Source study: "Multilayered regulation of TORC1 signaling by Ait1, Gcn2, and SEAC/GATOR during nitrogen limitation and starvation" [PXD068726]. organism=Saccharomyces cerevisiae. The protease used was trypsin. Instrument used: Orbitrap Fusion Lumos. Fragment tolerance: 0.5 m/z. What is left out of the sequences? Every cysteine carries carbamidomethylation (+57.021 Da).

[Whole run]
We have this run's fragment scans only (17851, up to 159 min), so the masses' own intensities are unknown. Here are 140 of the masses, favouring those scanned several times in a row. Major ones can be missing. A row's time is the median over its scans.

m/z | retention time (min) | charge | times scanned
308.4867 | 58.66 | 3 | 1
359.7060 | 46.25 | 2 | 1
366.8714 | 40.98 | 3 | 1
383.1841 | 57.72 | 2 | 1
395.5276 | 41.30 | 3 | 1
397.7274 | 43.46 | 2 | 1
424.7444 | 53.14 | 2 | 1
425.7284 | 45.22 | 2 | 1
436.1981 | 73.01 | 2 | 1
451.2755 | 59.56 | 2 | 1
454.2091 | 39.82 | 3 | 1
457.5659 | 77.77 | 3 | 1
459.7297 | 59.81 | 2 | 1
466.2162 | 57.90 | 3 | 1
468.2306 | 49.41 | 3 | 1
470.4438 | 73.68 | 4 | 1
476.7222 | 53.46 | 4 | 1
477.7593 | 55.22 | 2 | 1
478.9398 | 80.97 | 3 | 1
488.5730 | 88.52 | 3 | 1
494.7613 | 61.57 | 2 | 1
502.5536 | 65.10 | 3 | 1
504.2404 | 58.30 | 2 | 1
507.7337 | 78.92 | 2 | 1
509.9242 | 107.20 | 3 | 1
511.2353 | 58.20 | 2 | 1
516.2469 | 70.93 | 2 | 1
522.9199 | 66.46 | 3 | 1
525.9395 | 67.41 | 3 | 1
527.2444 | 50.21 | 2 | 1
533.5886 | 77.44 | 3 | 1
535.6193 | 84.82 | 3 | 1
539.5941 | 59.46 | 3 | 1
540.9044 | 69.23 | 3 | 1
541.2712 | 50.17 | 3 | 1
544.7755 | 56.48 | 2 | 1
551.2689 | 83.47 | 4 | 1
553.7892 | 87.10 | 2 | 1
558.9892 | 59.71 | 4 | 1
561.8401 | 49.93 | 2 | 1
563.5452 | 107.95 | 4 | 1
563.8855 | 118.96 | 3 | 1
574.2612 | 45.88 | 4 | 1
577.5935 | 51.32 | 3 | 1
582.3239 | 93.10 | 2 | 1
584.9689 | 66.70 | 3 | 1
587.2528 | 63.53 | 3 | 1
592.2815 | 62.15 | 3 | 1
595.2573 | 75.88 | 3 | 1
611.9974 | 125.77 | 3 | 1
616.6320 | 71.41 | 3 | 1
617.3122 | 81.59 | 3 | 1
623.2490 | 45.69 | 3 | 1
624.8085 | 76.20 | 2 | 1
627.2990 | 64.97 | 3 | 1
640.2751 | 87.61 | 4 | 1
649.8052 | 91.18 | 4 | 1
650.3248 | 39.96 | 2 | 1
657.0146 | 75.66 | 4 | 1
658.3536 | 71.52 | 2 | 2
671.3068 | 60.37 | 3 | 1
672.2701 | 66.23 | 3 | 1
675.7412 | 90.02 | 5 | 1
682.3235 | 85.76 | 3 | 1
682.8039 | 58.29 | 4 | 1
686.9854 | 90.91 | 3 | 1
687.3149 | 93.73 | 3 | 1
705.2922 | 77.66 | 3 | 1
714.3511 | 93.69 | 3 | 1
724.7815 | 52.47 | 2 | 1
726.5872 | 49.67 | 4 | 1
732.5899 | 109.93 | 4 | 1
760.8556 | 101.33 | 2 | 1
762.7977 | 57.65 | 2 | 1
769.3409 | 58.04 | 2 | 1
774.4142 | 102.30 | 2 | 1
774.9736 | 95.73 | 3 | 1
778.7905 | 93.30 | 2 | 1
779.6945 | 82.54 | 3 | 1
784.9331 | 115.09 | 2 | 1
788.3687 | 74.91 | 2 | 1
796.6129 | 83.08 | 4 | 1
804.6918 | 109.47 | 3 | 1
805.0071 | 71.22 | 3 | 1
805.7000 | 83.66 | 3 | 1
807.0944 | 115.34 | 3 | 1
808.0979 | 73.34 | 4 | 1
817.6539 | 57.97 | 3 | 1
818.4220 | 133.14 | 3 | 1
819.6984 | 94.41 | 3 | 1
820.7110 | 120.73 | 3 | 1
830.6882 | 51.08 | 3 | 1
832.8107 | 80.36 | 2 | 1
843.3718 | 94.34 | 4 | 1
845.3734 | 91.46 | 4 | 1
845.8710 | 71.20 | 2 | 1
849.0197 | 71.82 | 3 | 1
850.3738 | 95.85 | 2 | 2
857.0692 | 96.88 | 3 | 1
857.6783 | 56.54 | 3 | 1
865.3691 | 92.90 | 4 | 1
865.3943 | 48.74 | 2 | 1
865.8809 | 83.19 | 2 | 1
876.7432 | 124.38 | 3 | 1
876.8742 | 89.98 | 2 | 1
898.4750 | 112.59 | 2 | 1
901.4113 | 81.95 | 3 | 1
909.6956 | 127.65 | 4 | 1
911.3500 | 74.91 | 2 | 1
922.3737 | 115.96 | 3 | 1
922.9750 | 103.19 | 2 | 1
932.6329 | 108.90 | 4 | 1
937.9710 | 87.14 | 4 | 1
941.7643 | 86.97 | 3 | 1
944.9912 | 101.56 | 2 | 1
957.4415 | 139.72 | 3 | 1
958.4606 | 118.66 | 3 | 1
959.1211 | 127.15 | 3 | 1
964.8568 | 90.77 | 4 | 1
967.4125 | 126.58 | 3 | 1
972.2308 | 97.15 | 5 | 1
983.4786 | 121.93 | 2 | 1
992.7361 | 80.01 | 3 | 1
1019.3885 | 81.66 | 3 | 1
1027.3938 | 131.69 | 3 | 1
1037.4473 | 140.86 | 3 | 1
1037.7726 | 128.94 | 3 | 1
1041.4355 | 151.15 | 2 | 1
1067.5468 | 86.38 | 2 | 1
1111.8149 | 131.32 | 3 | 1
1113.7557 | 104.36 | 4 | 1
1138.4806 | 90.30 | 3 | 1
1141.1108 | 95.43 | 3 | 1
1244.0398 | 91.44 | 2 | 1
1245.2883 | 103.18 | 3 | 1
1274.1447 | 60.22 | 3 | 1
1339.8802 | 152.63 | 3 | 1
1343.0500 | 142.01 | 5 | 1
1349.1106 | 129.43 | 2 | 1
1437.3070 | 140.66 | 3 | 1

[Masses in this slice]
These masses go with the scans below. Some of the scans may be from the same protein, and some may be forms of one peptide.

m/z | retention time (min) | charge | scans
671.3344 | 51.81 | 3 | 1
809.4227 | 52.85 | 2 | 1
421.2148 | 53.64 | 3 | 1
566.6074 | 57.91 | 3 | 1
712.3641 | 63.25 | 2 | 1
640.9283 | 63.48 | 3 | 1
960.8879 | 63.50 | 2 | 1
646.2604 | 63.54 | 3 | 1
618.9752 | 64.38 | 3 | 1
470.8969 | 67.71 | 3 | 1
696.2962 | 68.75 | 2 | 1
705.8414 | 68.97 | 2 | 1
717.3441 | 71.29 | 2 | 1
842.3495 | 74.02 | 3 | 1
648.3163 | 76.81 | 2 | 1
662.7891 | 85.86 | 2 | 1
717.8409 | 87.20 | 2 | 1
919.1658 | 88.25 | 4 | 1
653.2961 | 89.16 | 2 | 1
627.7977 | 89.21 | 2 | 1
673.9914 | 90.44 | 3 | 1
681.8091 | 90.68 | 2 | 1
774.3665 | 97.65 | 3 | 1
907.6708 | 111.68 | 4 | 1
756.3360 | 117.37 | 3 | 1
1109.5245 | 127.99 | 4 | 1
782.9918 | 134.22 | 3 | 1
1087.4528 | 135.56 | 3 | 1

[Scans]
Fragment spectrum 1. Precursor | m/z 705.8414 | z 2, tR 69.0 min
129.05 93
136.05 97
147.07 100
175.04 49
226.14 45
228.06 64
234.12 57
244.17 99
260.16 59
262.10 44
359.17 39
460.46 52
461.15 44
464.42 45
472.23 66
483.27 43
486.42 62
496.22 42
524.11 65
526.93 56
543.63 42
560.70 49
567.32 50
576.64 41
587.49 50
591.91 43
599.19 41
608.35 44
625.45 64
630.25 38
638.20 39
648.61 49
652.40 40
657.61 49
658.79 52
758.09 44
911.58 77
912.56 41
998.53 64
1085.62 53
ID: S[Phospho]ASSSSTINHVLK
ID confidence: 0.80
Lower-ranked matches: SAS[Phospho]SSSTINHVLK (0.20)
Positional isomers that this scan does not fully resolve.
Source protein: Coronin-like protein (CRN1, Q06440)
Assigned peaks (first sequence):
ion	m/z
y1 +K	147.07
y2 +L	260.16
y3 +V	359.17
y4 +H	496.22
y8	911.58
y9 +S	998.53
y10 +S	1085.62
y1-H2O	129.05
b3-H3PO4	228.06
y8 isotope	912.56

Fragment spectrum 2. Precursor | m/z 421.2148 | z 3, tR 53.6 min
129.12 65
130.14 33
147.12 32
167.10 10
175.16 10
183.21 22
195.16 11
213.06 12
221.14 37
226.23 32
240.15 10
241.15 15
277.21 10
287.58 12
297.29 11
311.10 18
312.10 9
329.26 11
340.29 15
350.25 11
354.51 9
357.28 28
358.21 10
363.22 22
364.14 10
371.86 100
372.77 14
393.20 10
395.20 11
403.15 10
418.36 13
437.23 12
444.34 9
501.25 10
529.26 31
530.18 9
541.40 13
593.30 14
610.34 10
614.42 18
ID: QEAPKS[Phospho]PSPLK
ID confidence: 0.95
Lower-ranked matches: none found
Source protein: Coronin-like protein (CRN1, Q06440)
Assigned peaks:
ion	m/z
y1 +K	147.12
y3 +PL	357.28
y4 +S	444.34
y5 +P	541.40
b3 +QEA	329.26
y1-H2O	129.12
b2-H2O	240.15
b3-H2O	311.10

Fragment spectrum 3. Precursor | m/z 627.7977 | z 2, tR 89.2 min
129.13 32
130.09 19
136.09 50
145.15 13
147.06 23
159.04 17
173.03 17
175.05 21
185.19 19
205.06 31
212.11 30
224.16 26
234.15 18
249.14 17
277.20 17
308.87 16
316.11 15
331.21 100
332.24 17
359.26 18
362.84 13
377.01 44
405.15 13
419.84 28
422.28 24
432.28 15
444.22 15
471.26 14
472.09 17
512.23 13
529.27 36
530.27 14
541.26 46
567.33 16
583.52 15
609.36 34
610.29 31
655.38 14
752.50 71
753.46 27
ID: ATS[Phospho]YPNPLPSK
ID confidence: 0.90
Lower-ranked matches: AT[Phospho]SYPNPLPSK (0.10)
Positional isomers that this scan does not fully resolve.
Source protein: Probable serine/threonine-protein kinase KKQ8 (KKQ8, P36004)
Assigned peaks (first sequence):
ion	m/z
y1 +K	147.06
y2 +S	234.15
y3 +P	331.21
y4 +L	444.22
y5 +P	541.26
y6 +N	655.38
y7 +P	752.50
y7++	377.01
b2 +AT	173.03
y1-H2O	129.13
b4-H3PO4	405.15
a2	145.15
Imm-Y	136.09
y7 isotope	753.46

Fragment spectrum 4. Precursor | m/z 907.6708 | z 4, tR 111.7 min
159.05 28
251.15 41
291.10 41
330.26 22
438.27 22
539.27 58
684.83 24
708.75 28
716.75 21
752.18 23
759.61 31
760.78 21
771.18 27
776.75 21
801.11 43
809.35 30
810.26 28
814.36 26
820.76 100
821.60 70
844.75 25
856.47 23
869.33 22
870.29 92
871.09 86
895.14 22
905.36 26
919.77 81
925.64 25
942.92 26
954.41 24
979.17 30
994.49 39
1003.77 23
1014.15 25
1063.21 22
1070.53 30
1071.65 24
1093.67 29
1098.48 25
ID: no peptide assigned

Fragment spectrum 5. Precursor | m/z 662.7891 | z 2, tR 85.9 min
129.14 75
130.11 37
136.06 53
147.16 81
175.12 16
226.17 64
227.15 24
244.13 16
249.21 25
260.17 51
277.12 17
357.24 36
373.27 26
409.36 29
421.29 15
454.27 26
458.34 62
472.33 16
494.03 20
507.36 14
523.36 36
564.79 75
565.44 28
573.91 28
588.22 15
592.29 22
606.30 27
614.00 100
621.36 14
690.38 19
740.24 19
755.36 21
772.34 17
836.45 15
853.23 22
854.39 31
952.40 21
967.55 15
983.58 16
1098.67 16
ID: [Gln->pyro-Glu]-QEAPKS[Phospho]PS[Phospho]PLK
ID confidence: 0.99
Lower-ranked matches: none found
Source protein: Coronin-like protein (CRN1, Q06440)
Assigned peaks:
ion	m/z
y1 +K	147.16
y2 +L	260.17
y3 +P	357.24
y5 +PS[Phospho]	621.36
b4	409.36
y1-H2O	129.14
y5-H3PO4	523.36
y6-H3PO4	690.38
y8-H3PO4++	458.34
y9-H3PO4++	494.03
b6-H3PO4	606.30
b9-H3PO4	967.55
y8++ or y4-NH3	507.36
p-H3PO4++	614.00

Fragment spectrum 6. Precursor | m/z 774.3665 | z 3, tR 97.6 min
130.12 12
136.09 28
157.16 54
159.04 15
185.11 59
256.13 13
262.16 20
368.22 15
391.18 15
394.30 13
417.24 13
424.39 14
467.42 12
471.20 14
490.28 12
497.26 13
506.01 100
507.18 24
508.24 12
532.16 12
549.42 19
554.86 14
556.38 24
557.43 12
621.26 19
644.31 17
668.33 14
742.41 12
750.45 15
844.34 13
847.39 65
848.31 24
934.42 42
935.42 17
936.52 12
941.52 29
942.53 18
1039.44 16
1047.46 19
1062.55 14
ID: RKT[Phospho]VCGTIDYLSPEMVESR
ID confidence: 0.65
Lower-ranked matches: RKTVCGT[Phospho]IDYLSPEMVESR (0.30)
Positional isomers that this scan does not fully resolve.
Source protein: Aurora kinase (IPL1, P38991)
Assigned peaks (first sequence):
ion	m/z
y2 +SR	262.16
y3 +E	391.18
y4 +V	490.28
y5 +M	621.26
y6 +E	750.45
y7 +P	847.39
y7++	424.39
y8 +S	934.42
y9 +L	1047.46
b9++	556.38
b16+++	644.31
y1-H2O	157.16
b3-H3PO4	368.22
b3-H3PO4++	185.11
Imm-Y	136.09
y7 isotope	848.31
y8 isotope	935.42

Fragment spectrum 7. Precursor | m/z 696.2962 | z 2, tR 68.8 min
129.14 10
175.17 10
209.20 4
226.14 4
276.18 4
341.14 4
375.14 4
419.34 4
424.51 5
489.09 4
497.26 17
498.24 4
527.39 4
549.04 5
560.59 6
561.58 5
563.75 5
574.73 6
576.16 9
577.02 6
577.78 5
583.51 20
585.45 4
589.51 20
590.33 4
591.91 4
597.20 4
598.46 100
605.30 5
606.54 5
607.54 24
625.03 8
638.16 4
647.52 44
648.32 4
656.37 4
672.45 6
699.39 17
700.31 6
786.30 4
ID: S[Phospho]RDS[Phospho]SPINVTR
ID confidence: 0.60
Lower-ranked matches: S[Phospho]RDSS[Phospho]PINVTR (0.35)
Positional isomers that this scan does not fully resolve.
Source protein: Probable serine/threonine-protein kinase KKQ8 (KKQ8, P36004)
Assigned peaks (first sequence):
ion	m/z
y1 +R	175.17
y2 +T	276.18
y3 +V	375.14
y6 +PIN	699.39
y5-NH3	585.45
b2-H3PO4	226.14
b3-H3PO4	341.14
p-H3PO4++	647.52
y6 isotope	700.31

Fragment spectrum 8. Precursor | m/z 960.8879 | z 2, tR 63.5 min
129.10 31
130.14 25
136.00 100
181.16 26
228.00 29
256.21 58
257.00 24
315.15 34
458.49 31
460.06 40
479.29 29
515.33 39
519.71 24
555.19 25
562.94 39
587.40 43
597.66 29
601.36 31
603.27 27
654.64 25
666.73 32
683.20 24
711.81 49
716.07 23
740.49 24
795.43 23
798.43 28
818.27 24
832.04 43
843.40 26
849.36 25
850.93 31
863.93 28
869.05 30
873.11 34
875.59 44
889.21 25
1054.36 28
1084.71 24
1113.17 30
ID: S[Phospho]GESSNSDAMGKDDDVVK
ID confidence: 0.45
Lower-ranked matches: SGES[Phospho]SNSDAMGKDDDVVK (0.20); SGESSNS[Phospho]DAMGKDDDVVK (0.15); SGESS[Phospho]NSDAMGKDDDVVK (0.10)
Positional isomers that this scan does not fully resolve.
Source protein: Uncharacterized protein YOR020W-A (YOR020W-A, Q3E824)
Assigned peaks (first sequence):
ion	m/z
y4	460.06
y7 +KDD	818.27
y8 +G	875.59
y16++	849.36
y1-H2O	129.10
b3-H3PO4	256.21

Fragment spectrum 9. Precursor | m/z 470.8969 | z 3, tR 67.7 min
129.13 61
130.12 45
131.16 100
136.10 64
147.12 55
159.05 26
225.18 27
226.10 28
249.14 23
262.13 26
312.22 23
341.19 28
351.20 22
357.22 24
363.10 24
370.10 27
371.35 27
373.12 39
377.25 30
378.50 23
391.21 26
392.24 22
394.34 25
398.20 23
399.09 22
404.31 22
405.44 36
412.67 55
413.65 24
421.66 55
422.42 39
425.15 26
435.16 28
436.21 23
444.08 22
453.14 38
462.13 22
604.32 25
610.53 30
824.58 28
ID: SAS[Phospho]SSSTINHVLK
ID confidence: 0.45
Lower-ranked matches: SASS[Phospho]SSTINHVLK (0.20); S[Phospho]ASSSSTINHVLK (0.15); SASSS[Phospho]STINHVLK (0.10)
Positional isomers that this scan does not fully resolve.
Source protein: Coronin-like protein (CRN1, Q06440)
Assigned peaks (first sequence):
ion	m/z
y1 +K	147.12
y5	610.53
y7 +TI	824.58
y7++	412.67
b2 +SA	159.05
y1-H2O	129.13
y3-H2O	341.19
a2	131.16

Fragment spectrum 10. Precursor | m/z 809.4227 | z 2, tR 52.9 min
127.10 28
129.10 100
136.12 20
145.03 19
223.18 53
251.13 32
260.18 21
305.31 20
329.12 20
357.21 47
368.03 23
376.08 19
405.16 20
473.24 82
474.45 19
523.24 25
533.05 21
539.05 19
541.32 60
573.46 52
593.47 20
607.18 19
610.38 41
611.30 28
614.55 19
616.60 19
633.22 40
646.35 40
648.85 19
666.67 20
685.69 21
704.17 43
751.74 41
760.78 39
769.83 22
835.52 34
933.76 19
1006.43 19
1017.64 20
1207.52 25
ID: EVKQEAPKS[Phospho]PSPLK
ID confidence: 0.95
Lower-ranked matches: none found
Source protein: Coronin-like protein (CRN1, Q06440)
Assigned peaks:
ion	m/z
y2 +LK	260.18
y5 +PSP	541.32
y1-H2O	129.10
y5-H2O	523.24
y6-H3PO4	610.38
y8-H3PO4	835.52
y12-H3PO4++	646.35
a3	329.12
y3 or b3	357.21
b10-H3PO4++ or b9++	539.05
p-H3PO4++	760.78

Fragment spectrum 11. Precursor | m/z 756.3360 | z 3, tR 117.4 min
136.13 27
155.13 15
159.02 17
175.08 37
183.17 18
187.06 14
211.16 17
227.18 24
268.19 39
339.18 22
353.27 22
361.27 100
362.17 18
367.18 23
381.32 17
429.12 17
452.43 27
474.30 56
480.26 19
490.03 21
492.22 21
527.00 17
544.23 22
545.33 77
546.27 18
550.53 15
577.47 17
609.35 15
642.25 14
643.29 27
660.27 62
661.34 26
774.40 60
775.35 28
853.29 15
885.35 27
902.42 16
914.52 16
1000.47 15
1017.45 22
ID: IGPLVEDDS[Phospho]DEDQNDAISVR
ID confidence: 0.99
Lower-ranked matches: none found
Source protein: Rab guanine nucleotide exchange factor SEC2 (SEC2, P17065)
Assigned peaks:
ion	m/z
y1 +R	175.08
y3 +SV	361.27
y4 +I	474.30
y5 +A	545.33
y6 +D	660.27
y7 +N	774.40
y8 +Q	902.42
y9 +D	1017.45
b3 +IGP	268.19
b4 +L	381.32
b5 +V	480.26
b6 +E	609.35
y6-H2O	642.25
y6-NH3	643.29
a4	353.27
y15-H2O++ or y8-NH3	885.35
y17++ or y9-NH3	1000.47
y3 isotope	362.17
y5 isotope	546.27
y6 isotope	661.34
y7 isotope	775.35

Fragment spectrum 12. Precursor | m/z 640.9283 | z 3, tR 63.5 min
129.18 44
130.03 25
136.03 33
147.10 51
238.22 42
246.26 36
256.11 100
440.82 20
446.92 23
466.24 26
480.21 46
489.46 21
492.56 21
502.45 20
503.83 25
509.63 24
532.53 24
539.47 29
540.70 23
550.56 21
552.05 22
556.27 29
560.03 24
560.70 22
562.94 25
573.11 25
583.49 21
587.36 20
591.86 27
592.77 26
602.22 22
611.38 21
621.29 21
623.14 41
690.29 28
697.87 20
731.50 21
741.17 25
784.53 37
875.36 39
ID: S[Phospho]GESSNSDAMGKDDDVVK
ID confidence: 0.65
Lower-ranked matches: SGES[Phospho]SNSDAMGKDDDVVK (0.15); SGESS[Phospho]NSDAMGKDDDVVK (0.10); SGESSNS[Phospho]DAMGKDDDVVK (0.05)
Positional isomers that this scan does not fully resolve.
Source protein: Uncharacterized protein YOR020W-A (YOR020W-A, Q3E824)
Assigned peaks (first sequence):
ion	m/z
y1 +K	147.10
y2 +V	246.26
y6	690.29
y8 +GK	875.36
y9++ +M	503.83
y10++ +A	539.47
y14++	741.17
y15++ +S	784.53
b11++	552.05
b14++ +KDD	731.50
y1-H2O	129.18
b3-H3PO4	256.11

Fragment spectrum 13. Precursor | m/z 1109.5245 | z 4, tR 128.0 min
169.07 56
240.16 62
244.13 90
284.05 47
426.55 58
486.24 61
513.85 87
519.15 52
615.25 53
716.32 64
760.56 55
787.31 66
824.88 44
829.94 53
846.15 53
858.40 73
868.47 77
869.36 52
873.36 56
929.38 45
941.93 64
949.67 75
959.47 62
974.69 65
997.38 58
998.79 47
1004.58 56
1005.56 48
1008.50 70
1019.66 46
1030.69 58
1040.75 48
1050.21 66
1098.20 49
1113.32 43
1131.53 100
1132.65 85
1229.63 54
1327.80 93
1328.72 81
ID: no confident match

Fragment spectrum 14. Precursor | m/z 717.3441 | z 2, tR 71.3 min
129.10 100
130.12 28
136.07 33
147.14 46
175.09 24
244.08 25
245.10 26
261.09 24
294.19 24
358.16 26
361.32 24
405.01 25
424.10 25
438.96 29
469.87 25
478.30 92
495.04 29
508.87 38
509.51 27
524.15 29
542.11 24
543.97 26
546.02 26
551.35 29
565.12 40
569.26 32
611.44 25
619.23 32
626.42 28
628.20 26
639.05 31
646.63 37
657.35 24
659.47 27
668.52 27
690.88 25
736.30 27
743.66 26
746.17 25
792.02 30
ID: KAS[Phospho]SSTSNLPSFK
ID confidence: 0.25
Lower-ranked matches: KASS[Phospho]STSNLPSFK (0.25); KASSS[Phospho]TSNLPSFK (0.20); KASSSTS[Phospho]NLPSFK (0.15); other (0.15)
Positional isomers that this scan does not fully resolve.
Source protein: Fe-S cluster assembly protein DRE2 (DRE2, P36152), if the peptide is right
Assigned peaks (first sequence):
ion	m/z
y1 +K	147.14
y2 +F	294.19
y4 +PS	478.30
y1-H2O	129.10
b5-NH3	524.15
p-H3PO4++	668.52

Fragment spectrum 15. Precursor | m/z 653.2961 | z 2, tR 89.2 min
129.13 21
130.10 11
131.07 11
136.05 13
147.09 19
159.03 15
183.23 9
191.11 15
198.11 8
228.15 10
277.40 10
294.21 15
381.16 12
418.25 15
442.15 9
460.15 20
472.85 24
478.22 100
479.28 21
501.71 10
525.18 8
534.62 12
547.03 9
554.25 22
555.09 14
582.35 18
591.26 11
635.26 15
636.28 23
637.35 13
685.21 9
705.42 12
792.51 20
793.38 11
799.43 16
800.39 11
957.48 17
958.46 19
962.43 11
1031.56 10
ID: ASSS[Phospho]TSNLPSFK
ID confidence: 0.50
Lower-ranked matches: ASS[Phospho]STSNLPSFK (0.30); ASSST[Phospho]SNLPSFK (0.15)
Positional isomers that this scan does not fully resolve.
Source protein: Fe-S cluster assembly protein DRE2 (DRE2, P36152)
Assigned peaks (first sequence):
ion	m/z
y1 +K	147.09
y2 +F	294.21
y3 +S	381.16
y4 +P	478.22
y5 +L	591.26
y6 +N	705.42
y7 +S	792.51
b2 +AS	159.03
y1-H2O	129.13
y9-H3PO4	962.43
b3-H2O	228.15
a2	131.07
y4 isotope	479.28
y7 isotope	793.38

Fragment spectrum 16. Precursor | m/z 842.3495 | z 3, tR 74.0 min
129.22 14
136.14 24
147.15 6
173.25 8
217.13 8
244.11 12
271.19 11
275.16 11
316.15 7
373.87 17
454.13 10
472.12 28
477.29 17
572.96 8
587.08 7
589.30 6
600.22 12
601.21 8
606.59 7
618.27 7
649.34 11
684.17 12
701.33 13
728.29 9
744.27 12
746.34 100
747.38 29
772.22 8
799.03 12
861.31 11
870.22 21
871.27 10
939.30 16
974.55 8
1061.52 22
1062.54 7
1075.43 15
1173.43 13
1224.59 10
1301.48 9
ID: RNS[Phospho]MDDASTDQYSLDPGDSDKK
ID confidence: 0.99
Lower-ranked matches: none found
Source protein: Histone deacetylase complex subunit CTI6 (CTI6, Q08923)
Assigned peaks:
ion	m/z
y1 +K	147.15
y2 +K	275.16
y4 +SD	477.29
y6 +GD	649.34
y7 +P	746.34
y7++	373.87
y8 +D	861.31
y9 +L	974.55
y10 +S	1061.52
y11 +Y	1224.59
b2 +RN	271.19
b5 +S[Phospho]MD	684.17
b7 +DA	870.22
b10 +STD	1173.43
b10++	587.08
b11 +Q	1301.48
y7-H2O	728.29
b6-H3PO4	701.33
b7-H3PO4	772.22
b10-H3PO4	1075.43
b8-H2O or b16++	939.30
y7 isotope	747.38
b7 isotope	871.27
y10 isotope	1062.54

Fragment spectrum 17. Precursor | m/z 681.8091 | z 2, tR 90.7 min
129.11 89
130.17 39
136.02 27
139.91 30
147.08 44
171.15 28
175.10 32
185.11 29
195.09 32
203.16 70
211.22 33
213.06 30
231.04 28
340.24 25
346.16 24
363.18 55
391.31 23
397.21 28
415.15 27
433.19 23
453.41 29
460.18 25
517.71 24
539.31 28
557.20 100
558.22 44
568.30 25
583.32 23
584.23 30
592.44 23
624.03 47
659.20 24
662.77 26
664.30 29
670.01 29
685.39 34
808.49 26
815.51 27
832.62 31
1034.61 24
ID: ETDSFKPPS[Phospho]FK
ID confidence: 0.98
Lower-ranked matches: none found
Source protein: Fe-S cluster assembly protein DRE2 (DRE2, P36152)
Assigned peaks:
ion	m/z
y1 +K	147.08
b2 +ET	231.04
b3 +D	346.16
b4 +S	433.19
y1-H2O	129.11
y3-H3PO4	363.18
y4-H3PO4	460.18
y5-H3PO4	557.20
y6-H3PO4	685.39
y7-H3PO4	832.62
y9-H3PO4	1034.61
y9-H3PO4++	517.71
y10-H3PO4++	568.30
b2-H2O	213.06
b4-H2O	415.15
a2	203.16

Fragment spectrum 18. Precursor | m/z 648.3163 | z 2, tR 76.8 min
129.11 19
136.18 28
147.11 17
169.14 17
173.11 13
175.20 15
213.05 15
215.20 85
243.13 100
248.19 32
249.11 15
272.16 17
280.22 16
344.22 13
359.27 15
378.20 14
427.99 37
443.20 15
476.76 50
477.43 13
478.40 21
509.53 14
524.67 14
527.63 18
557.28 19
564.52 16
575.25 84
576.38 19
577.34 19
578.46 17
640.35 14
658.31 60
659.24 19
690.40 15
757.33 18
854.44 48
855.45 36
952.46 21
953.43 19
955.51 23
ID: IETPVT[Phospho]PTETK
ID confidence: 0.98
Lower-ranked matches: none found
Source protein: Coronin-like protein (CRN1, Q06440)
Assigned peaks:
ion	m/z
y1 +K	147.11
y2 +T	248.19
y5 +PTE	575.25
y7 +VT[Phospho]	855.45
y8 +P	952.46
y8++	476.76
b2 +IE	243.13
b3 +T	344.22
y1-H2O	129.11
y3-H2O	359.27
y5-H2O	557.28
y6-H3PO4	658.31
y7-H3PO4	757.33
y8-H3PO4	854.44
y9-H3PO4	955.51
a2	215.20
y8-H3PO4++ or y7++	427.99
y4 or y9-H3PO4++	478.40
y5 isotope	576.38
y6-H3PO4 isotope	659.24

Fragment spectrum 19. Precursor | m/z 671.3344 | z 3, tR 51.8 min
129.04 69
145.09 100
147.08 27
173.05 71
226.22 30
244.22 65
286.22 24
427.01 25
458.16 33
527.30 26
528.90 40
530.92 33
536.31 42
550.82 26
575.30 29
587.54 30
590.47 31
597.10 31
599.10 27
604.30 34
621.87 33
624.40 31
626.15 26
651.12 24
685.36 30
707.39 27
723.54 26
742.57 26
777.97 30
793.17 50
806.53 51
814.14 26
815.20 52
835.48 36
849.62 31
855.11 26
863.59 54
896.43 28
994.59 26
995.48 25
ID: TAITASSKEEPSAARTS[Phospho]PK
ID confidence: 0.75
Lower-ranked matches: TAITASSKEEPSAART[Phospho]SPK (0.10); TAITASSKEEPS[Phospho]AARTSPK (0.05)
Positional isomers that this scan does not fully resolve.
Source protein: Coronin-like protein (CRN1, Q06440)
Assigned peaks (first sequence):
ion	m/z
y1 +K	147.08
y2 +P	244.22
y9	994.59
y14++	777.97
b2 +TA	173.05
b3 +I	286.22
b5 +TA	458.16
b17+++	590.47
y1-H2O	129.04
y2-H2O	226.22
y5-NH3	651.12
y9-H3PO4	896.43
y13-H3PO4++	685.36
y16-H2O++	855.11
b6-H2O	527.30
a2	145.09

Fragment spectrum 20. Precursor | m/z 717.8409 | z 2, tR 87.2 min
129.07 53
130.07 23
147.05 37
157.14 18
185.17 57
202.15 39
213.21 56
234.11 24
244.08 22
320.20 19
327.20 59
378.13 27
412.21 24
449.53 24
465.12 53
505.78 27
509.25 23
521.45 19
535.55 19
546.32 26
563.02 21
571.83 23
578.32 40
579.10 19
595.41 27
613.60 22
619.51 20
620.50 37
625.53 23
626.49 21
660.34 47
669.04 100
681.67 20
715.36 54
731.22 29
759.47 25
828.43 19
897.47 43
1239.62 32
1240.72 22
ID: PDNLS[Phospho]LHLSGSSK
ID confidence: 0.99
Lower-ranked matches: none found
Source protein: Uracil permease (FUR4, P05316)
Assigned peaks:
ion	m/z
y1 +K	147.05
y2 +S	234.11
y4 +GS	378.13
y5 +S	465.12
y6 +L	578.32
y7 +H	715.36
y8 +L	828.43
b2 +PD	213.21
b3 +N	327.20
y1-H2O	129.07
y9-H3PO4	897.47
y10-H3PO4++	505.78
y11-H3PO4++	563.02
y12-H3PO4	1239.62
y12-H3PO4++	620.50
b5-H3PO4	509.25
b7-H3PO4	759.47
a2	185.17
a4	412.21
p-H3PO4++	669.04
y12-H3PO4 isotope	1240.72

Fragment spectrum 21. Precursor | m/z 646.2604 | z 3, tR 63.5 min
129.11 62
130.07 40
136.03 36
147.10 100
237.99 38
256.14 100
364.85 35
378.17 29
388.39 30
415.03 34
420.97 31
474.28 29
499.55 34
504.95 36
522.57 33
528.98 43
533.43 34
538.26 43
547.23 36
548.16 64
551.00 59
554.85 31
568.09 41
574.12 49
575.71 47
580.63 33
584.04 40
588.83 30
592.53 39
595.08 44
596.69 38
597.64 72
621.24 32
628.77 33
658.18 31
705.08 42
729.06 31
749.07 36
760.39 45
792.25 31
ID: S[Phospho]GESSNSDAM[Oxidation]GKDDDVVK
ID confidence: 0.75
Lower-ranked matches: SGES[Phospho]SNSDAM[Oxidation]GKDDDVVK (0.10); other (0.15)
Positional isomers that this scan does not fully resolve.
Source protein: Uncharacterized protein YOR020W-A (YOR020W-A, Q3E824)
Assigned peaks (first sequence):
ion	m/z
y1 +K	147.10
y10++	547.23
y14++	749.07
y15++ +S	792.25
y1-H2O	129.11

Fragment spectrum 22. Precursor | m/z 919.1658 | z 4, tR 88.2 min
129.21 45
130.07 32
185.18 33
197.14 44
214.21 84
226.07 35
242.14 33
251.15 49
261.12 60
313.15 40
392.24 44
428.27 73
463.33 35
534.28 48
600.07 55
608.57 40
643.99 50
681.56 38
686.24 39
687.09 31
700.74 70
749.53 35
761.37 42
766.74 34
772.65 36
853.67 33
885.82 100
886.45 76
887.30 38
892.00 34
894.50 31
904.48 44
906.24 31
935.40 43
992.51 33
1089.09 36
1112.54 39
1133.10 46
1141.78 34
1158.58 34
ID: QLALDEHDSHS[Phospho]AILEQPSHSTNCSSSNIAAMNK as its M+1 isotope
ID confidence: 0.55
Lower-ranked matches: QLALDEHDS[Phospho]HSAILEQPSHSTNCSSSNIAAMNK as its M+1 isotope (0.15); QLALDEHDSHSAILEQPS[Phospho]HSTNCSSSNIAAMNK as its M+1 isotope (0.05); other (0.25)
Positional isomers that this scan does not fully resolve.
Source protein: AMP deaminase (AMD1, P15274), if the peptide is right
Assigned peaks (first sequence):
ion	m/z
y2 +NK	261.12
y3 +M	392.24
y4 +A	463.33
y5 +A	534.28
y7 +NI	761.37
y9 +SS	935.40
b2 +QL	242.14
b3 +A	313.15
b13++	749.53
b12-H3PO4++	643.99
a2	214.21
p-H3PO4++++	894.50

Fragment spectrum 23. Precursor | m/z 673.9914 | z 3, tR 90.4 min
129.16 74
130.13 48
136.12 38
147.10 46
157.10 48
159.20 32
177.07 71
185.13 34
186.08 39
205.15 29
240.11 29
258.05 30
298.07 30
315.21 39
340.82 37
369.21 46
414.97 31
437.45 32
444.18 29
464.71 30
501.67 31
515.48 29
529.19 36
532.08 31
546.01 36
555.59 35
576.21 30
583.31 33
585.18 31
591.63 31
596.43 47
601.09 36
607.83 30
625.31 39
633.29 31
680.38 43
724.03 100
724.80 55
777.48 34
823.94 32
ID: SPTSAVGNSSSST[Phospho]PPTLPPR
ID confidence: 0.35
Lower-ranked matches: SPTSAVGNSSSS[Phospho]TPPTLPPR (0.15); S[Phospho]PTSAVGNSSSSTPPTLPPR (0.10); SPTSAVGNSSS[Phospho]STPPTLPPR (0.10); other (0.30)
Positional isomers that this scan does not fully resolve.
Source protein: Probable GTPase-activating protein GYL1 (GYL1, Q04322), if the peptide is right
Assigned peaks (first sequence):
ion	m/z
y3 +PPR	369.21
y5 +TL	583.31
y6 +P	680.38
y7 +P	777.48
b5	444.18
a3	258.05
a2 or y1-H2O	157.10
b2 or y3++	185.13

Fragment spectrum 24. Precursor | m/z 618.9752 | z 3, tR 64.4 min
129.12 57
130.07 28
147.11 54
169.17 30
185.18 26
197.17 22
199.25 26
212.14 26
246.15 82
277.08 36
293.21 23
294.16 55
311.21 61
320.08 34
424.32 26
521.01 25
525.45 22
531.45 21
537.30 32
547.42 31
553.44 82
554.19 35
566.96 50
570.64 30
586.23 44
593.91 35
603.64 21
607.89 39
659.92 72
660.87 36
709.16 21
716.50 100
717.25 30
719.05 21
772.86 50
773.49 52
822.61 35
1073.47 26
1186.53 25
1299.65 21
ID: NPVILADACCSRHDVK
ID confidence: 0.99
Lower-ranked matches: none found
Source protein: Pyruvate decarboxylase isozyme 1 (PDC1, P06169)
Assigned peaks:
ion	m/z
y1 +K	147.11
y2 +V	246.15
y8++	531.45
y9++ +A	566.96
y11++ +AD	659.92
y12++ +L	716.50
y13++ +I	772.86
y14++ +V	822.61
b2 +NP	212.14
b3 +V	311.21
b4 +I	424.32
b5 +L	537.30
b15+++	570.64
y1-H2O	129.12
b3-H2O	293.21
b3-NH3	294.16

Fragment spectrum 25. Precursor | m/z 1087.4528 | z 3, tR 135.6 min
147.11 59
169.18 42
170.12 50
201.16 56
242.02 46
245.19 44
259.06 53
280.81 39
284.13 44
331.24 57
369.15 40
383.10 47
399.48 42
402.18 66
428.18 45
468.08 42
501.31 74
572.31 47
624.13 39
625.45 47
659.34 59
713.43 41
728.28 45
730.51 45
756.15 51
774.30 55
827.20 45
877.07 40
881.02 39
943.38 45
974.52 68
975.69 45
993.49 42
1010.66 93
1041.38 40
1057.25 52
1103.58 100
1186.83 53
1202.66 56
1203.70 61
ID: NTS[Phospho]NTDDNVDDIGDEEDEVEDEASAVALAK
ID confidence: 0.40
Lower-ranked matches: NT[Phospho]SNTDDNVDDIGDEEDEVEDEASAVALAK (0.30); NTSNT[Phospho]DDNVDDIGDEEDEVEDEASAVALAK (0.20)
Positional isomers that this scan does not fully resolve.
Source protein: Histone deacetylase complex subunit CTI6 (CTI6, Q08923)
Assigned peaks (first sequence):
ion	m/z
y1 +K	147.11
y3 +LA	331.24
y4 +A	402.18
y5 +V	501.31
y6 +A	572.31
y7 +S	659.34
y8 +A	730.51
y10 +DE	974.52
y11 +E	1103.58
y12 +V	1202.66
b3 +NTS[Phospho]	383.10
b9	1041.38
b9-H3PO4	943.38
y10 isotope	975.69

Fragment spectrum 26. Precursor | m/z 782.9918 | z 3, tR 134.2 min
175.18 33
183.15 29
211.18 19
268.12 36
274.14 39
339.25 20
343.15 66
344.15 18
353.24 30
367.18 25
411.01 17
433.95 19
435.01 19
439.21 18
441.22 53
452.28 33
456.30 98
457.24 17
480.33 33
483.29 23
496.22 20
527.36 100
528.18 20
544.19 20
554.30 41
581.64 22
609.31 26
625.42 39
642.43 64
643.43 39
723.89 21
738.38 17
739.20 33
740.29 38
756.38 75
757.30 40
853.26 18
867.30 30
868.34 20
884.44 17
Against scan 11, the neutral mass is about 79.97 Da heavier. Shared peaks include that scan's b3, b5, b6 and y1. Shifted by that mass: that scan's y3 to 441.22, y4 to 554.30, y5 to 625.42, y6 to 740.29.
ID: IGPLVEDDS[Phospho]DEDQNDAIS[Phospho]VR
ID confidence: 0.99
Lower-ranked matches: none found
Source protein: Rab guanine nucleotide exchange factor SEC2 (SEC2, P17065)
Assigned peaks:
ion	m/z
y1 +R	175.18
y2 +V	274.14
y3 +S[Phospho]	441.22
y4 +I	554.30
y5 +A	625.42
y6 +D	740.29
b3 +IGP	268.12
b5 +LV	480.33
b6 +E	609.31
y3-H3PO4	343.15
y4-H3PO4	456.30
y5-H3PO4	527.36
y6-H3PO4	642.43
y7-H3PO4	756.38
y8-H3PO4	884.44
b13-H2O++	738.38
y4-H3PO4 isotope	457.24
y5-H3PO4 isotope	528.18
y7-H3PO4 isotope	757.30

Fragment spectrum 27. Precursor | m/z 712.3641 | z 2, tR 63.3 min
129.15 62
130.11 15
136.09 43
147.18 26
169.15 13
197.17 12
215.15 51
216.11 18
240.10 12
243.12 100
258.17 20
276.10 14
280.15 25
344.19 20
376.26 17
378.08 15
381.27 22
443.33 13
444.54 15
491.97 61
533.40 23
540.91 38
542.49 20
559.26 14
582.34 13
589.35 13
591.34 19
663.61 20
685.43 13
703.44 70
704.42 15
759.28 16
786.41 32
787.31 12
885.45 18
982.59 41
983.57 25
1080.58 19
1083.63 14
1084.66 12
Relative to scan 18, the neutral mass is about 128.10 Da heavier. Shared peaks include that scan's b2, b3 and y1. Shifted by that mass, divided by the ion's charge: scan 18's y2 to 376.26 (y3 here), y8 to 1080.58 (y9 here), y8++ to 540.91 (y9++ here).
ID: IETPVT[Phospho]PTETKK
ID confidence: 0.98
Lower-ranked matches: none found
Source protein: Coronin-like protein (CRN1, Q06440)
Assigned peaks:
ion	m/z
y1 +K	147.18
y3 +TK	376.26
y9	1080.58
y9++	540.91
y10++ +T	591.34
b2 +IE	243.12
b3 +T	344.19
y1-H2O	129.15
y2-NH3	258.17
y5-NH3	589.35
y6-H2O	685.43
y7-H3PO4	786.41
y8-H3PO4	885.45
y9-H3PO4	982.59
y9-H3PO4++	491.97
y10-H3PO4	1083.63
y10-H3PO4++	542.49
y10-H2O++	582.34
a2	215.15
p-H3PO4++	663.61
y7-H3PO4 isotope	787.31
y10-H3PO4 isotope	1084.66

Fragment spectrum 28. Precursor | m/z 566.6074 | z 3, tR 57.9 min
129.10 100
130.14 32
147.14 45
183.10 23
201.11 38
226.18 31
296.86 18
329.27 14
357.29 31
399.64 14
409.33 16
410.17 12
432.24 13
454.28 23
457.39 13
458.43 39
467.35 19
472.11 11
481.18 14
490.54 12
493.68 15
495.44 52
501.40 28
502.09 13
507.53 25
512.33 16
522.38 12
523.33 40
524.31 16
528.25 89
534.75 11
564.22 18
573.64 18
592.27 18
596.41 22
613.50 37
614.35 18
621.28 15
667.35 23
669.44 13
ID: EVKQEAPKS[Phospho]PS[Phospho]PLK
ID confidence: 0.99
Lower-ranked matches: none found
Source protein: Coronin-like protein (CRN1, Q06440)
Assigned peaks:
ion	m/z
y1 +K	147.14
y4 +S[Phospho]PL	524.31
y5 +P	621.28
y8++ +PKS[Phospho]	507.53
y1-H2O	129.10
y5-H3PO4	523.33
b6-H2O	667.35
a2	201.11
a3	329.27
y3 or b3	357.29
y8-H3PO4++ or y7++	458.43

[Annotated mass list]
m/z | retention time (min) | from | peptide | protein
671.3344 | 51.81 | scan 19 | TAITASSKEEPSAARTS[Phospho]PK (site uncertain) | CRN1
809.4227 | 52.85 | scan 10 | EVKQEAPKS[Phospho]PSPLK | CRN1
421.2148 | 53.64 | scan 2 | QEAPKS[Phospho]PSPLK | CRN1
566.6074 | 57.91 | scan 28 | EVKQEAPKS[Phospho]PS[Phospho]PLK | CRN1
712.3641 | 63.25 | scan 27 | IETPVT[Phospho]PTETKK | CRN1
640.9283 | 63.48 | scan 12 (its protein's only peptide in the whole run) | S[Phospho]GESSNSDAMGKDDDVVK (site uncertain) | YOR020W-A (rests on one peptide)
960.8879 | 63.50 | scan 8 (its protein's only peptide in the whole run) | S[Phospho]GESSNSDAMGKDDDVVK (site uncertain) | YOR020W-A (rests on one peptide)
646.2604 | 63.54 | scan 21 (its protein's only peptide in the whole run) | S[Phospho]GESSNSDAM[Oxidation]GKDDDVVK (site uncertain) | YOR020W-A (rests on one peptide)
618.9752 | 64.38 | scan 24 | NPVILADACCSRHDVK | PDC1
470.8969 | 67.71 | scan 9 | SAS[Phospho]SSSTINHVLK (site uncertain) | CRN1
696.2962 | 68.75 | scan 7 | S[Phospho]RDS[Phospho]SPINVTR (site uncertain) | KKQ8
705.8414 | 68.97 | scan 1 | S[Phospho]ASSSSTINHVLK (site uncertain) | CRN1
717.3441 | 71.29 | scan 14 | KAS[Phospho]SSTSNLPSFK (only a guess) | DRE2, if the peptide is right
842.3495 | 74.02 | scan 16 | RNS[Phospho]MDDASTDQYSLDPGDSDKK | CTI6
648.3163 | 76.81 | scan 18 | IETPVT[Phospho]PTETK | CRN1
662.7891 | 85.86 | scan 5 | [Gln->pyro-Glu]-QEAPKS[Phospho]PS[Phospho]PLK | CRN1
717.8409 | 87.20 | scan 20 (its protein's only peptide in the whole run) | PDNLS[Phospho]LHLSGSSK | FUR4 (rests on one peptide)
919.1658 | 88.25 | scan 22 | QLALDEHDSHS[Phospho]AILEQPSHSTNCSSSNIAAMNK as its M+1 isotope (uncertain) | AMD1, if the peptide is right
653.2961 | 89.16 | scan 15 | ASSS[Phospho]TSNLPSFK (site uncertain) | DRE2
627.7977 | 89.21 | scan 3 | ATS[Phospho]YPNPLPSK (site uncertain) | KKQ8
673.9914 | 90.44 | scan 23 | SPTSAVGNSSSST[Phospho]PPTLPPR (only a guess) | GYL1, if the peptide is right
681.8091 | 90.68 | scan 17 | ETDSFKPPS[Phospho]FK | DRE2
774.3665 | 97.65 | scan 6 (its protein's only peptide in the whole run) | RKT[Phospho]VCGTIDYLSPEMVESR (site uncertain) | IPL1 (rests on one peptide)
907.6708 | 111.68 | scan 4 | unknown | -
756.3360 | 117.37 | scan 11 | IGPLVEDDS[Phospho]DEDQNDAISVR | SEC2
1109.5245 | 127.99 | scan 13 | unknown | -
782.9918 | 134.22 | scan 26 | IGPLVEDDS[Phospho]DEDQNDAIS[Phospho]VR | SEC2
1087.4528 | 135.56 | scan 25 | NTS[Phospho]NTDDNVDDIGDEEDEVEDEASAVALAK (site uncertain) | CTI6

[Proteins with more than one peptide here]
- Scans 1, 2, 5, 9, 10, 18, 19, 27 and 28: 6 peptides of Coronin-like protein (CRN1, Q06440). These scans cover residues 446-472, 515-526 and 585-603 of its 651 residues.
- Scans 3 and 7: 2 peptides of Probable serine/threonine-protein kinase KKQ8 (KKQ8, P36004). These scans cover residues 33-43 and 210-220 of its 724 residues.
- Scans 15 and 17: 2 peptides of Fe-S cluster assembly protein DRE2 (DRE2, P36152). These scans cover residues 155-166 and 178-188 of its 348 residues. Scan 14 may belong here too.
- Scans 16 and 25: 2 peptides of Histone deacetylase complex subunit CTI6 (CTI6, Q08923). These scans cover residues 173-202 and 214-235 of its 506 residues.